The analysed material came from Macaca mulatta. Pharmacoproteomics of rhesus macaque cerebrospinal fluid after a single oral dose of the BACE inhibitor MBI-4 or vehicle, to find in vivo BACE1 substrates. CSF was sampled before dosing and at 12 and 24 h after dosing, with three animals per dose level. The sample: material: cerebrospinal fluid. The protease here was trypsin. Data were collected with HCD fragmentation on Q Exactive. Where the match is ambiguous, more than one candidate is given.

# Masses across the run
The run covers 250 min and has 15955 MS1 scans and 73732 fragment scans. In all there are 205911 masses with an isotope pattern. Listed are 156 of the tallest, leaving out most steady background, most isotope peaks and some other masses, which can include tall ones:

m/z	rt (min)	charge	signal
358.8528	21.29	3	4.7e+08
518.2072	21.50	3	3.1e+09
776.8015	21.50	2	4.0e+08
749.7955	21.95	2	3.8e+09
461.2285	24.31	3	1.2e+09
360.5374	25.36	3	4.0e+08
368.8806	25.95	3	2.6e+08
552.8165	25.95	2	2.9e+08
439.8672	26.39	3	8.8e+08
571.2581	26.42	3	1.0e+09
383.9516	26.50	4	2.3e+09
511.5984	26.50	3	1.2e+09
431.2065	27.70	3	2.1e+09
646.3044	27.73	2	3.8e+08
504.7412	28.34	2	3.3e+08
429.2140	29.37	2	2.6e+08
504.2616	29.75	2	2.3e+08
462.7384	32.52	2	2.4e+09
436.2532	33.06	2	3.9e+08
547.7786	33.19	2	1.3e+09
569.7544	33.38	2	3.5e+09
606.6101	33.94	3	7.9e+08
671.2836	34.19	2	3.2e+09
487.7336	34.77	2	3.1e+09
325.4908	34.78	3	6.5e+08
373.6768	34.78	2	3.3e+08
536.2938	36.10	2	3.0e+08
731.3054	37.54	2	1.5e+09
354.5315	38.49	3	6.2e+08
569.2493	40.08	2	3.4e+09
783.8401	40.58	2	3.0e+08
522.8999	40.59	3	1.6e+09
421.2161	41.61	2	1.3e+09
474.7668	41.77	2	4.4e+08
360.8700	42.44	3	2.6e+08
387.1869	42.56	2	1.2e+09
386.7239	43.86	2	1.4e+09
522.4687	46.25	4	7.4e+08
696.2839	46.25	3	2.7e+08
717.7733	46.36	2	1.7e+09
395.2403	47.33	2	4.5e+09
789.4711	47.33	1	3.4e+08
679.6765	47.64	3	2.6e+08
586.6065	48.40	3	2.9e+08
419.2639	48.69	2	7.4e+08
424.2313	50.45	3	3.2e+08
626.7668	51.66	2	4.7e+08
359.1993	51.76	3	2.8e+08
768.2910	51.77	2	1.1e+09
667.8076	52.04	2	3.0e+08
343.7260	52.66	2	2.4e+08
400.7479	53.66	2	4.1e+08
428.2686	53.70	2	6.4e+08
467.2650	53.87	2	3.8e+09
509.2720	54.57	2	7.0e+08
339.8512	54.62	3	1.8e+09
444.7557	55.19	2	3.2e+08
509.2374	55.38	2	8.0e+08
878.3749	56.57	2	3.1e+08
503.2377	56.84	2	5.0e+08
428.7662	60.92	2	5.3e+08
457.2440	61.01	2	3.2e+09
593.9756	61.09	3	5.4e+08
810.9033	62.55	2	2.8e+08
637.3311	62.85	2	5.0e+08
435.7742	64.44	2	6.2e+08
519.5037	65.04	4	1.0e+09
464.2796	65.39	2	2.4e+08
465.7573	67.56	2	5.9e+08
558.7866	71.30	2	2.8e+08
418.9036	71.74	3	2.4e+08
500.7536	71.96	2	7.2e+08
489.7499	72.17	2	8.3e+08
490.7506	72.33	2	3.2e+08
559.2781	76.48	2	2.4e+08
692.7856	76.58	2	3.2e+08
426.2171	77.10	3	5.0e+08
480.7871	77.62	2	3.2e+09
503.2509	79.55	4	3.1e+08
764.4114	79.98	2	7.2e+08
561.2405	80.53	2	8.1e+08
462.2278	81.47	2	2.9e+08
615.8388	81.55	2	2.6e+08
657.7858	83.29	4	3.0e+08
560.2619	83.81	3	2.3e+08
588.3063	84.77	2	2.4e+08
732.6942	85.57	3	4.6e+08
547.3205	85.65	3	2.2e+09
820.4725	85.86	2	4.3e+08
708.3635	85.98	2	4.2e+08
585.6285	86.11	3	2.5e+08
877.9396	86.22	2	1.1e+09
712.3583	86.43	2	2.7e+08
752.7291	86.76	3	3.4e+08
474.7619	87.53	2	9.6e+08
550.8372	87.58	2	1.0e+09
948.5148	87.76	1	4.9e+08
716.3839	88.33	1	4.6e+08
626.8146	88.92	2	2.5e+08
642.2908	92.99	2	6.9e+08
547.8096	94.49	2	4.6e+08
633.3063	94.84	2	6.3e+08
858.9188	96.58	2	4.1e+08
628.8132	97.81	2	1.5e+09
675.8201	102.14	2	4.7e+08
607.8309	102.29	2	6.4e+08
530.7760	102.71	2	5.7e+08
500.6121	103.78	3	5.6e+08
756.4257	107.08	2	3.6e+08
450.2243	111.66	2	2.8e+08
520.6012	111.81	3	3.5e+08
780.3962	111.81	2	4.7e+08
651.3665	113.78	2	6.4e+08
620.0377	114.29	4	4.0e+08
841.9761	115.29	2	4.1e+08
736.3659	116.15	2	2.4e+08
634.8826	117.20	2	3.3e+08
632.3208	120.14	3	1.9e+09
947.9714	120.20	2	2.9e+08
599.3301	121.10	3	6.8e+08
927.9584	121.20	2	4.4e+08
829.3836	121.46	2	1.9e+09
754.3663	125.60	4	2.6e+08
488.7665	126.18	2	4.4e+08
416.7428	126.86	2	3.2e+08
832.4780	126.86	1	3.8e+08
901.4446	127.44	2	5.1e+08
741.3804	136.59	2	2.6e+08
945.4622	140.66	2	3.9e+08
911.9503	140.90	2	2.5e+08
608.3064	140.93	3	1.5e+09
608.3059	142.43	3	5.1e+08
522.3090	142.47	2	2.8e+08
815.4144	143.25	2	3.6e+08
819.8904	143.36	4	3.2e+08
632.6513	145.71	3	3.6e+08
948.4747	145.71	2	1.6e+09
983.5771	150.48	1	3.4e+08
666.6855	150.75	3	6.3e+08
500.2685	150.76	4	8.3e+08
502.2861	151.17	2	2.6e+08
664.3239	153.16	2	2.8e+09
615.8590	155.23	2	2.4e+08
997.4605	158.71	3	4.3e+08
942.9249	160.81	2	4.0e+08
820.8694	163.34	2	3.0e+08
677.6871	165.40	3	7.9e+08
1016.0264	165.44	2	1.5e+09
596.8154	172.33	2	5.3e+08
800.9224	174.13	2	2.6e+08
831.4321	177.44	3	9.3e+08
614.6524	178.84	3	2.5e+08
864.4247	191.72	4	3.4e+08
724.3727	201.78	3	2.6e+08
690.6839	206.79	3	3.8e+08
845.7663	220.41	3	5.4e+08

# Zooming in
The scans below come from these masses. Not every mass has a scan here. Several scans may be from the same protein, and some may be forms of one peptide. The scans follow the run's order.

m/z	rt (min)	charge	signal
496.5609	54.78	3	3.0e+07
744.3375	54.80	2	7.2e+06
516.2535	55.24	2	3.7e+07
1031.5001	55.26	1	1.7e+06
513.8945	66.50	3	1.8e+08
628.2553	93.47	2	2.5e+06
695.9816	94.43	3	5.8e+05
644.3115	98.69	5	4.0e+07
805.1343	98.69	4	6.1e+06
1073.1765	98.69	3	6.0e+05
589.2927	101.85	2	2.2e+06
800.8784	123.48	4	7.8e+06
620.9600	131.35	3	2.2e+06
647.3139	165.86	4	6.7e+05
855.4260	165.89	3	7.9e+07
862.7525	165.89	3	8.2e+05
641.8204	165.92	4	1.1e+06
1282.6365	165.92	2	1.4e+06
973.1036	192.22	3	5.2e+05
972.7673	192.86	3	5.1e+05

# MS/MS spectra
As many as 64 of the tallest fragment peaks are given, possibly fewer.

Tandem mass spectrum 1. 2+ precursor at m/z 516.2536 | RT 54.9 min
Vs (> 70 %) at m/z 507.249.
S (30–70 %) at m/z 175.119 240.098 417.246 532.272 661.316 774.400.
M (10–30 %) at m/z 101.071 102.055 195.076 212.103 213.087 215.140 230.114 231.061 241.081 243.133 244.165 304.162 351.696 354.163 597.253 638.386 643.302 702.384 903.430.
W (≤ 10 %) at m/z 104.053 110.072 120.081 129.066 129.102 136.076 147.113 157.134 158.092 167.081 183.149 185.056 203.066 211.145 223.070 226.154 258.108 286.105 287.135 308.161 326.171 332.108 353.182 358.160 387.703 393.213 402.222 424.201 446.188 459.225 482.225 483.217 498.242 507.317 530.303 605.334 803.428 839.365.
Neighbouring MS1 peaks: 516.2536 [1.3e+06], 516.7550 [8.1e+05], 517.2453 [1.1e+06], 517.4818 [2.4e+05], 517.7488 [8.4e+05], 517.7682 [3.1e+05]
Peak annotations:
* 507.249 = precursor-H2O 2+
* 661.316 = y5
* 532.272 = y4
* 774.400 = y6
* 417.246 = y3
* 175.119 = y1
* 240.098 = b2-H2O
* 230.114 = a2
* 304.162 = y2
* 643.302 = y5-H2O
* 241.081 = b2-NH3
* 243.133 = EL internal
* 101.071 = a1
* 102.055 = immonium E
* 354.163 = b3-NH3
* 215.140 = EL-CO internal
* 597.253 = b5-H2O
* 258.108 = b2
* 358.160 = LED internal
* 482.225 = b4-H2O
* 287.135 = y2-NH3
* 353.182 = b3-H2O
* 387.703 = y6 2+
* 158.092 = y1-NH3
Ranked matches:
1. QELEDLER	0.99
Source protein: Dickkopf-related protein 3 (DKK3, F6WNA0)

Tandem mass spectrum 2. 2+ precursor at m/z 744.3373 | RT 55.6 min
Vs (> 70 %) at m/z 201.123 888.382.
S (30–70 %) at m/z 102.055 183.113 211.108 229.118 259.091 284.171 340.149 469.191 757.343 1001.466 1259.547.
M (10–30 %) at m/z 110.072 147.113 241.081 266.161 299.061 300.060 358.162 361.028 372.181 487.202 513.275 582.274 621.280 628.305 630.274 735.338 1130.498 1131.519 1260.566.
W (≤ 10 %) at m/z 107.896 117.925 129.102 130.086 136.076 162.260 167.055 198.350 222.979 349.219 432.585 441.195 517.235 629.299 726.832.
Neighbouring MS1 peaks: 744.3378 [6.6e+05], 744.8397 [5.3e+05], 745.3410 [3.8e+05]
Peak annotations:
* 201.123 = a2
* 888.382 = y7
* 259.091 = EE internal
* 757.343 = y6
* 1001.466 = y8
* 211.108 = b2-H2O
* 340.149 = b3-H2O
* 102.055 = a1
* 284.171 = y2
* 229.118 = b2
* 469.191 = b4-H2O
* 1259.547 = y10
* 358.162 = b3
* 110.072 = immonium H
* 1130.498 = y9
* 735.338 = precursor-H2O 2+
* 147.113 = y1
* 628.305 = y5
* 582.274 = b5-H2O
* 487.202 = b4
* 266.161 = y2-H2O
* 513.275 = y4
* 630.274 = y10 2+
* 621.280 = y10-H2O 2+
* 241.081 = EE-H2O internal
* 130.086 = y1-NH3
* 129.102 = y1-H2O
Ranked matches:
1. EVEELMEDTQHK	0.99
Source protein: Dickkopf-related protein 3 (DKK3, F6WNA0)

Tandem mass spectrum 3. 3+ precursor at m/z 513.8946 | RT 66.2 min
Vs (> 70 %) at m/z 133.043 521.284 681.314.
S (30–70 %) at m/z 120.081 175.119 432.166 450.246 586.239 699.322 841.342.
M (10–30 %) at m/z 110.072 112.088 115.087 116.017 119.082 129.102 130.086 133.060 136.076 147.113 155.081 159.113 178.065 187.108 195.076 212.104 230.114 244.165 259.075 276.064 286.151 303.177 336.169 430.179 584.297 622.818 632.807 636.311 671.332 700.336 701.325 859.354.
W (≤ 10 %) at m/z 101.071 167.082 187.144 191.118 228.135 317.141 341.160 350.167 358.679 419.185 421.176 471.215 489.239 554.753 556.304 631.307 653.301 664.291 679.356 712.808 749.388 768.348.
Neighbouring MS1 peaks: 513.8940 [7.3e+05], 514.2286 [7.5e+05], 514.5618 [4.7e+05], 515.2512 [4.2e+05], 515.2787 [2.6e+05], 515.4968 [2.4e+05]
Peak annotations:
* 681.314 = y5
* 133.043 = immonium C(cam)
* 521.284 = y4
* 450.246 = y3
* 699.322 = b6
* 120.081 = immonium F
* 175.119 = y1
* 586.239 = b5
* 841.342 = y6
* 432.166 = b3
* 632.807 = y10 2+
* 303.177 = y2
* 671.332 = a6
* 155.081 = PG internal
* 286.151 = y2-NH3
* 430.179 = b7 2+
* 859.354 = b7
* 276.064 = b2
* 112.088 = immonium R-NH3
* 350.167 = b6 2+
* 421.176 = y6 2+
* 664.291 = y5-NH3
* 317.141 = C[Carbamidomethyl]R internal
* 101.071 = immonium Q
* 471.215 = C[Carbamidomethyl]RPG internal
* 554.753 = y9 2+
* 341.160 = y5 2+
Ranked matches:
1. DC[Carbamidomethyl]RPGLC[Carbamidomethyl]C[Carbamidomethyl]AFQR	0.99
Source protein: Dickkopf-related protein 3 (DKK3, F6WNA0)

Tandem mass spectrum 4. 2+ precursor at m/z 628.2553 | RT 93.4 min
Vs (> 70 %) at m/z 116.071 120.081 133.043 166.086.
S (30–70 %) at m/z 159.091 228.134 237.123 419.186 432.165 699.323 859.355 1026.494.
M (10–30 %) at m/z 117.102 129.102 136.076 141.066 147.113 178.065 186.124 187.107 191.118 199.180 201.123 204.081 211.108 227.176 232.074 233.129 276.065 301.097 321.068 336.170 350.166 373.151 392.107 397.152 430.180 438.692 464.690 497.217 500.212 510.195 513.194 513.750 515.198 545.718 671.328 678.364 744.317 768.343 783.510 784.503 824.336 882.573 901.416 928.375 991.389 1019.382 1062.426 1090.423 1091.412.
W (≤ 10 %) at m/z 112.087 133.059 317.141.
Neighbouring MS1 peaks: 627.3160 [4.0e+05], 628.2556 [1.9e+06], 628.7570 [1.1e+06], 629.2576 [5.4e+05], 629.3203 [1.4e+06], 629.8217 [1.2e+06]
Compared with scan 3, the neutral mass is about 284.17 Da lighter. Shared peaks include scan 3's b2, b3, b6, b6 2+, b7 and b7 2+. Shifted by that mass: scan 3's y4 to 237.123 (y2 here), y5 to 397.152 (y3 here).
Peak annotations:
* 166.086 = y1
* 120.081 = immonium F
* 133.043 = immonium C(cam)
* 699.323 = b6
* 432.165 = b3
* 237.123 = y2
* 859.355 = b7
* 824.336 = y7
* 510.195 = b8 2+
* 1090.423 = b9
* 545.718 = b9 2+
* 430.180 = b7 2+
* 1019.382 = b8
* 1062.426 = a9
* 671.328 = a6
* 397.152 = y3
* 276.065 = b2
* 392.107 = C[Carbamidomethyl]C[Carbamidomethyl]A internal
* 350.166 = b6 2+
* 991.389 = a8
* 112.087 = immonium R-NH3
Ranked matches:
1. DC[Carbamidomethyl]RPGLC[Carbamidomethyl]C[Carbamidomethyl]AF	0.99
Source protein: Dickkopf-related protein 3 (DKK3, F6WNA0)

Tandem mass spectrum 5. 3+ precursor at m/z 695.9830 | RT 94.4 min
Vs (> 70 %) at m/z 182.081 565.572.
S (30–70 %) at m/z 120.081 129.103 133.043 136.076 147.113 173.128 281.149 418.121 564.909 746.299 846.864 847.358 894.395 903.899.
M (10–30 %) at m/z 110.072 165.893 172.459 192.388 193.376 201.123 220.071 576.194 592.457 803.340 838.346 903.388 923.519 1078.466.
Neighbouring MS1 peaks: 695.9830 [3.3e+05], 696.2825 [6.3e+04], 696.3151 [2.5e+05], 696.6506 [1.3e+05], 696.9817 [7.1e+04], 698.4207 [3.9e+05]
Peak annotations:
* 182.081 = y1
* 894.395 = b16-H2O 2+
* 281.149 = y2
* 746.299 = b7
* 173.128 = SL-CO internal
* 847.358 = b15 2+ iso1
* 133.043 = a1
* 418.121 = b3
* 136.076 = immonium Y
* 846.864 = b15 2+
* 903.388 = b16 2+
* 576.194 = b5
* 838.346 = b15-NH3 2+
* 803.340 = b14 2+
* 110.072 = immonium H
* 201.123 = SL internal
Ranked matches:
1. C[Carbamidomethyl]PC[Carbamidomethyl]ASGLLC[Carbamidomethyl]QPHSHSLVY	0.90
Source protein: Dickkopf-related protein 3 (DKK3, F6WNA0)

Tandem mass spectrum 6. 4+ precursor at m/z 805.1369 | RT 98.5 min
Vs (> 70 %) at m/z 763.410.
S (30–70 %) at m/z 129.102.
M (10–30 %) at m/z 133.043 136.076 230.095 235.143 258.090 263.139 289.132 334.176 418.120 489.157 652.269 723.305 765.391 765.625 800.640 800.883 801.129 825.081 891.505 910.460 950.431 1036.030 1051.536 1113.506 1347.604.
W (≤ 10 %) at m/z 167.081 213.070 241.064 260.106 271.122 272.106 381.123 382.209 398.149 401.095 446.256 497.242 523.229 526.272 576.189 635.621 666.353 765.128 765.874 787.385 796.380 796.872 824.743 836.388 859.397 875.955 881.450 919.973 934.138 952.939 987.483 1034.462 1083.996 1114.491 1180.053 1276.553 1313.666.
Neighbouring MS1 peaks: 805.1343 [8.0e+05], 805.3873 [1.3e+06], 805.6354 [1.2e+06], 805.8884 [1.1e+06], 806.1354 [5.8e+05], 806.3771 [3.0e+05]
Relative to scan 5, the neutral mass is about 1131.59 Da heavier. Shared peaks include that scan's b3 and b5. Shifted by that mass: that scan's y1 to 1313.666 (y11 here).
Peak annotations:
* 763.410 = y7
* 133.043 = a1
* 136.076 = immonium Y
* 800.883 = precursor-NH3 4+
* 289.132 = C[Carbamidomethyl]K internal
* 1036.030 = y18 2+
* 418.120 = b3
* 910.460 = y24 3+
* 258.090 = b2
* 801.129 = precursor-NH3 4+ iso1
* 1051.536 = y9
* 825.081 = y21 3+ iso1
* 891.505 = y8
* 489.157 = b4
* 230.095 = a2
* 800.640 = precursor-H2O 4+
* 1034.462 = b18 2+
* 952.939 = b17 2+
* 765.128 = y27 4+
* 635.621 = b17 3+
* 881.450 = y23 3+
* 526.272 = y9 2+
* 987.483 = y26 3+
* 824.743 = y21 3+
* 1083.996 = b19 2+
* 666.353 = y6
* 1313.666 = y11
* 382.209 = y7 2+
* 934.138 = y25 3+
* 446.256 = y8 2+
* 576.189 = b5
* 260.106 = VC[Carbamidomethyl] internal
Ranked matches:
1. C[Carbamidomethyl]PC[Carbamidomethyl]ASGLLC[Carbamidomethyl]QPHSHSLVYVC[Carbamidomethyl]KPTFVGSR	0.90
Source protein: Dickkopf-related protein 3 (DKK3, F6WNA0)
Apparently also in the isolation window: VYAYYNLAESC[Carbamidomethyl]TR (2+), giving b2 263.139, b3 334.176, b4 497.242, y4 523.229, y5 652.269, y6 723.305, y7 836.388, y8 950.431, y11 1347.604

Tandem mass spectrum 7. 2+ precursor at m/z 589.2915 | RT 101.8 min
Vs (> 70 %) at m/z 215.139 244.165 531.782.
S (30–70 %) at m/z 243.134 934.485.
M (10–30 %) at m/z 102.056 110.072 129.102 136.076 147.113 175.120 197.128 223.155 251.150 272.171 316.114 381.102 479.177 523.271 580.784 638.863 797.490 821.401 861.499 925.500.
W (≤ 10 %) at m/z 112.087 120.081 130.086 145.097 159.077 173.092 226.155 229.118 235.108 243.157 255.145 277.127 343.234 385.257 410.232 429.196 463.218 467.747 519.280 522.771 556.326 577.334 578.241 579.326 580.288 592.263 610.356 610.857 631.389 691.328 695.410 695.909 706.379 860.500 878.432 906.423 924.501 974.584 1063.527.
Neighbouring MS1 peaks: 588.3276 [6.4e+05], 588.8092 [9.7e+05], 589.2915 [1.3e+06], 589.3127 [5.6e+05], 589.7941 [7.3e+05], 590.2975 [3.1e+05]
Peak annotations:
* 531.782 = y9 2+
* 175.120 = y1
* 580.784 = precursor-NH3 2+
* 797.490 = y7
* 523.271 = y9-NH3 2+
* 381.102 = b3
* 272.171 = y2
* 102.056 = immonium E
* 255.145 = y2-NH3
* 112.087 = immonium R-NH3
* 522.771 = y9-H2O 2+
* 906.423 = b8
* 580.288 = precursor-H2O 2+
* 385.257 = y3
* 467.747 = y8 2+
Ranked matches:
1. DQDGEILLPR and a sodium ion in place of a proton (+21.982 Da), position not fixed by the fragments	0.90
Source protein: Dickkopf-related protein 3 (DKK3, F6WNA0)

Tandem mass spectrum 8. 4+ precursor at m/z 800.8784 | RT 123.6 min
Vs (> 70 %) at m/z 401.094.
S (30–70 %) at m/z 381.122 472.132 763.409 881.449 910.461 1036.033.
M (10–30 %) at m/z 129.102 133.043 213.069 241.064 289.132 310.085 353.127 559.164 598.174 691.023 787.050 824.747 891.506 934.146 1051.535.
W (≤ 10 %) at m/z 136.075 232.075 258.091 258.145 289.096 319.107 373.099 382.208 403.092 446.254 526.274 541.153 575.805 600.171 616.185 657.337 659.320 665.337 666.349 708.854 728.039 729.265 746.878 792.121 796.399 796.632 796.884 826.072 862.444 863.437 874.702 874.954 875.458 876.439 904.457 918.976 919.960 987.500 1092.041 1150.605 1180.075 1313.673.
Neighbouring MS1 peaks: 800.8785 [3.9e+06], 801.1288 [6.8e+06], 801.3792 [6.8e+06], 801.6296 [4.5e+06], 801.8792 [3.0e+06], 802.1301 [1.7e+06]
Compared with scan 6, this peptide measures about 17.03 Da lighter. Shared peaks include that scan's y9, y9 2+, y11, y18 2+, y21 3+, y23 3+, y24 3+ and y25 3+. Moved by the same mass: scan 6's b2 to 241.064, b3 to 401.094, b4 to 472.132, b5 to 559.164.
Peak annotations:
* 401.094 = b3
* 763.409 = y7
* 910.461 = y24 3+
* 881.449 = y23 3+
* 472.132 = b4
* 1036.033 = y18 2+
* 133.043 = immonium C(cam)
* 824.747 = y21 3+
* 598.174 = b6-H2O
* 787.050 = y20 3+
* 1051.535 = y9
* 241.064 = b2
* 289.132 = C[Carbamidomethyl]K internal
* 559.164 = b5
* 213.069 = a2
* 934.146 = y25 3+
* 691.023 = y18 3+
* 891.506 = y8
* 862.444 = y22 3+
* 541.153 = b5-H2O
* 657.337 = y11 2+
* 875.458 = y15 2+
* 289.096 = C[Carbamidomethyl]Q internal
* 1313.673 = y11
* 616.185 = b6
* 1180.075 = y20 2+
* 258.145 = SGL internal
* 987.500 = y17 2+
* 373.099 = a3
* 918.976 = y16 2+
* 1150.605 = y10
* 526.274 = y9 2+
* 729.265 = b7
* 258.091 = PC[Carbamidomethyl] internal
* 382.208 = y7 2+
* 319.107 = C[Carbamidomethyl]AS internal
* 446.254 = y8 2+
* 575.805 = y10 2+
* 136.075 = immonium Y
* 232.075 = C[Carbamidomethyl]A internal
Ranked matches:
1. C[Pyro-carbamidomethyl]PC[Carbamidomethyl]ASGLLC[Carbamidomethyl]QPHSHSLVYVC[Carbamidomethyl]KPTFVGSR	0.75
2. another sequence or form	0.25
Source protein: Dickkopf-related protein 3 (DKK3, F6WNA0), if the peptide is right

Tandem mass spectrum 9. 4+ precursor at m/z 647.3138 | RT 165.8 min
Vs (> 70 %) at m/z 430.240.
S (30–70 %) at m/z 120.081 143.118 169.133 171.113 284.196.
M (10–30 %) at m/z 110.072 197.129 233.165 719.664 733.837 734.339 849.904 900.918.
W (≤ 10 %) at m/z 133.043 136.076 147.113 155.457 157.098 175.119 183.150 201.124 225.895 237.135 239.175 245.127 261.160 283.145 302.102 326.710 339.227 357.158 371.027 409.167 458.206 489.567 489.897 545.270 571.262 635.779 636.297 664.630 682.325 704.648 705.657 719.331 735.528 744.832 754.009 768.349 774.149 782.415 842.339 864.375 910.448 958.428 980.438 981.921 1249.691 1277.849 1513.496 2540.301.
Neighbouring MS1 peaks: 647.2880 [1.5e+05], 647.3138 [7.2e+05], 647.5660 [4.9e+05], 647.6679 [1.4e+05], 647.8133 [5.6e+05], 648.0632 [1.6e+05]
Peak annotations: none
Ranked matches: no confident match

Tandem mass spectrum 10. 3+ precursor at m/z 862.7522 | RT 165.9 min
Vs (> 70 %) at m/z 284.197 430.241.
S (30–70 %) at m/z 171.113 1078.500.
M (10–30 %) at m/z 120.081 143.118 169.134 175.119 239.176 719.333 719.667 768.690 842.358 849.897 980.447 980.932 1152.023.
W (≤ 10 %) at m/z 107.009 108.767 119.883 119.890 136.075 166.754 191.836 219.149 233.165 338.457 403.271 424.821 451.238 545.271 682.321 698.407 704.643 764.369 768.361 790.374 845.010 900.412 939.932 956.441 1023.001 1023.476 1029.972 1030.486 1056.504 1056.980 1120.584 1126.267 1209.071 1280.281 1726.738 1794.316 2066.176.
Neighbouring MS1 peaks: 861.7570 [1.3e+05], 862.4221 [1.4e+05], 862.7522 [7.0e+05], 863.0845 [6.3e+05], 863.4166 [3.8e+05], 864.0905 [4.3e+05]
Peak annotations: none
Ranked matches: no reliable match

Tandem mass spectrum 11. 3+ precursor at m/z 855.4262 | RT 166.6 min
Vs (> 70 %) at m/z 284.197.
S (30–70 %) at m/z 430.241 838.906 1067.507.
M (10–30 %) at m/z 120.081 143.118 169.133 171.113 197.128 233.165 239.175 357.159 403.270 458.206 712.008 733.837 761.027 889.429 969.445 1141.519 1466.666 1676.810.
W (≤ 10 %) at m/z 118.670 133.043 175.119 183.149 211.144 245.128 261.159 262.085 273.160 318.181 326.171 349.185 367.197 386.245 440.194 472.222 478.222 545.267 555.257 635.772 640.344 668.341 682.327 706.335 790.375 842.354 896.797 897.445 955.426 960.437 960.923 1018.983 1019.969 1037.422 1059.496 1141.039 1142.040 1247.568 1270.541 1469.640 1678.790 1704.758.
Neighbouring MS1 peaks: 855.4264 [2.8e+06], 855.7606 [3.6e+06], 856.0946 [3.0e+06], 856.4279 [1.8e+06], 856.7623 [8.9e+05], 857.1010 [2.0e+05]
Peak annotations:
* 284.197 = b3
* 430.241 = y4
* 1067.507 = y19 2+
* 838.906 = y15 2+
* 171.113 = b2
* 169.133 = PV-CO internal
* 733.837 = y13 2+
* 969.445 = y17 2+
* 1466.666 = y13
* 357.159 = PVC[Carbamidomethyl] internal
* 197.128 = PV internal
* 458.206 = PVC[Carbamidomethyl]T internal
* 761.027 = y20 3+
* 889.429 = y16 2+
* 120.081 = immonium F
* 1676.810 = y15
* 143.118 = a2
* 233.165 = LF-CO internal
* 668.341 = PVC[Carbamidomethyl]TPL internal
* 842.354 = y7
* 545.267 = y5
* 1018.983 = y18 2+
* 1141.039 = y20 2+
* 682.327 = y6
* 183.149 = PL-CO internal
* 262.085 = C[Carbamidomethyl]T internal
* 960.923 = y17-NH3 2+
* 472.222 = C[Carbamidomethyl]TPL internal
* 175.119 = y1
* 1270.541 = y11
* 635.772 = y11 2+
* 245.128 = FP internal
* 326.171 = PVE internal
* 478.222 = y8 2+
* 133.043 = immonium C(cam)
* 211.144 = PL internal
* 790.375 = y14 2+
* 555.257 = PVC[Carbamidomethyl]TP internal
* 960.437 = y17-H2O 2+
* 261.159 = LF internal
Ranked matches:
1. GLLFPVC[Carbamidomethyl]TPLPVEGELC[Carbamidomethyl]HDPASR	0.99
Source protein: Dickkopf-related protein 3 (DKK3, F6WNA0)

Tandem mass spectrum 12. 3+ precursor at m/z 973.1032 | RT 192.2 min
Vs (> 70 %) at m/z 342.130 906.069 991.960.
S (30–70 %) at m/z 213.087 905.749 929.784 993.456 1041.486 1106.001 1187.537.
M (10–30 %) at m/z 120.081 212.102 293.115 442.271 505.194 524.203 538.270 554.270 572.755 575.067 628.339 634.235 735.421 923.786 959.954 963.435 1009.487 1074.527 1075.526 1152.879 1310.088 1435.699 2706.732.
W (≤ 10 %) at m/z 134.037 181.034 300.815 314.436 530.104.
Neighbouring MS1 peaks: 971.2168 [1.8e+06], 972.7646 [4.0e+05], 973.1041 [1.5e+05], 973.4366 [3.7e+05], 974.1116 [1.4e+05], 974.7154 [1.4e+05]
Peak annotations:
* 991.960 = y16 2+
* 1106.001 = y18 2+
* 1041.486 = y17 2+
* 1187.537 = y19 2+
* 505.194 = M[Oxidation]EEV internal
* 959.954 = y16-CH4SO 2+
* 1009.487 = y17-CH4SO 2+
* 634.235 = PDEYE internal
* 524.203 = b5-H2O
* 963.435 = y15 2+
* 120.081 = immonium F
Ranked matches:
1. EAPDEYEVGSFM[Oxidation]EEVRQELEDLER picked at isotope +2	0.60
2. another sequence or form	0.40
Source protein: Dickkopf-related protein 3 (DKK3, F6WNA0), if the peptide is right

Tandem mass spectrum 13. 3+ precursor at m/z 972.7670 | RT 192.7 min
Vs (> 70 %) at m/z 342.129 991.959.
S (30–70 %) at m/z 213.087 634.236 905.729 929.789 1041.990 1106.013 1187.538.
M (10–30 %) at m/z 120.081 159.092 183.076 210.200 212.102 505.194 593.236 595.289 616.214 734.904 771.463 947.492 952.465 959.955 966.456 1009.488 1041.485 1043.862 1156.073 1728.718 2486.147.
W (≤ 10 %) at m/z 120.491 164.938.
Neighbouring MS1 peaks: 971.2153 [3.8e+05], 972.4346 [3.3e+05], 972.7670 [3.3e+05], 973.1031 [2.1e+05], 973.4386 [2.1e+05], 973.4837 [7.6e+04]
Peak annotations:
* 991.959 = y16 2+
* 342.129 = PDE internal
* 1187.538 = y19 2+
* 1106.013 = y18 2+
* 634.236 = PDEYE internal
* 1041.990 = y17 2+ iso1
* 1728.718 = b15
* 1009.488 = y17-CH4SO 2+
* 959.955 = y16-CH4SO 2+
* 1041.485 = y17 2+
* 2486.147 = y20-NH3
* 120.081 = immonium F
* 183.076 = b2-H2O
* 505.194 = PDEY internal
Ranked matches:
1. EAPDEYEVGSFM[Oxidation]EEVRQELEDLER picked at isotope +1	0.60
2. another sequence or form	0.40
Source protein: Dickkopf-related protein 3 (DKK3, F6WNA0), if the peptide is right

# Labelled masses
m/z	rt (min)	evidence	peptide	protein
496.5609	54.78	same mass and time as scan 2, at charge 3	EVEELMEDTQHK	DKK3
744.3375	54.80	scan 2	EVEELMEDTQHK	DKK3
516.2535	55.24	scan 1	QELEDLER	DKK3
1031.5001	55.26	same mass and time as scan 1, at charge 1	QELEDLER	DKK3
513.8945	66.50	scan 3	DC[Carbamidomethyl]RPGLC[Carbamidomethyl]C[Carbamidomethyl]AFQR	DKK3
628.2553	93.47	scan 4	DC[Carbamidomethyl]RPGLC[Carbamidomethyl]C[Carbamidomethyl]AF	DKK3
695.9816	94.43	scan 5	C[Carbamidomethyl]PC[Carbamidomethyl]ASGLLC[Carbamidomethyl]QPHSHSLVY	DKK3
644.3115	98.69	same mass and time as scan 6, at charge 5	C[Carbamidomethyl]PC[Carbamidomethyl]ASGLLC[Carbamidomethyl]QPHSHSLVYVC[Carbamidomethyl]KPTFVGSR	DKK3
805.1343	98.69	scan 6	C[Carbamidomethyl]PC[Carbamidomethyl]ASGLLC[Carbamidomethyl]QPHSHSLVYVC[Carbamidomethyl]KPTFVGSR	DKK3
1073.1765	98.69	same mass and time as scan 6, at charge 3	C[Carbamidomethyl]PC[Carbamidomethyl]ASGLLC[Carbamidomethyl]QPHSHSLVYVC[Carbamidomethyl]KPTFVGSR	DKK3
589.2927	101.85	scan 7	DQDGEILLPR with a sodium ion in place of a proton (+21.982 Da) (unlocalised)	DKK3
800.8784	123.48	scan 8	C[Pyro-carbamidomethyl]PC[Carbamidomethyl]ASGLLC[Carbamidomethyl]QPHSHSLVYVC[Carbamidomethyl]KPTFVGSR (uncertain)	DKK3, if the peptide is right
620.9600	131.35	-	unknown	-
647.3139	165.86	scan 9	unknown	-
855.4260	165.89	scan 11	GLLFPVC[Carbamidomethyl]TPLPVEGELC[Carbamidomethyl]HDPASR	DKK3
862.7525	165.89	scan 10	unknown	-
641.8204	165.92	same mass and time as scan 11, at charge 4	GLLFPVC[Carbamidomethyl]TPLPVEGELC[Carbamidomethyl]HDPASR	DKK3
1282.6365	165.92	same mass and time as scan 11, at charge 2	GLLFPVC[Carbamidomethyl]TPLPVEGELC[Carbamidomethyl]HDPASR	DKK3
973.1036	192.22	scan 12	EAPDEYEVGSFM[Oxidation]EEVRQELEDLER picked at isotope +2 (uncertain)	DKK3, if the peptide is right
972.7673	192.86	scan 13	EAPDEYEVGSFM[Oxidation]EEVRQELEDLER picked at isotope +1 (uncertain)	DKK3, if the peptide is right

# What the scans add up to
- Scans 1, 2, 3, 4, 5, 6, 7 and 11: 8 peptides of Dickkopf-related protein 3 (DKK3, F6WNA0). These scans cover residues 53-64, 213-247, 265-302 and 319-326 of its 350 residues. Scans 8, 12 and 13 may belong here too.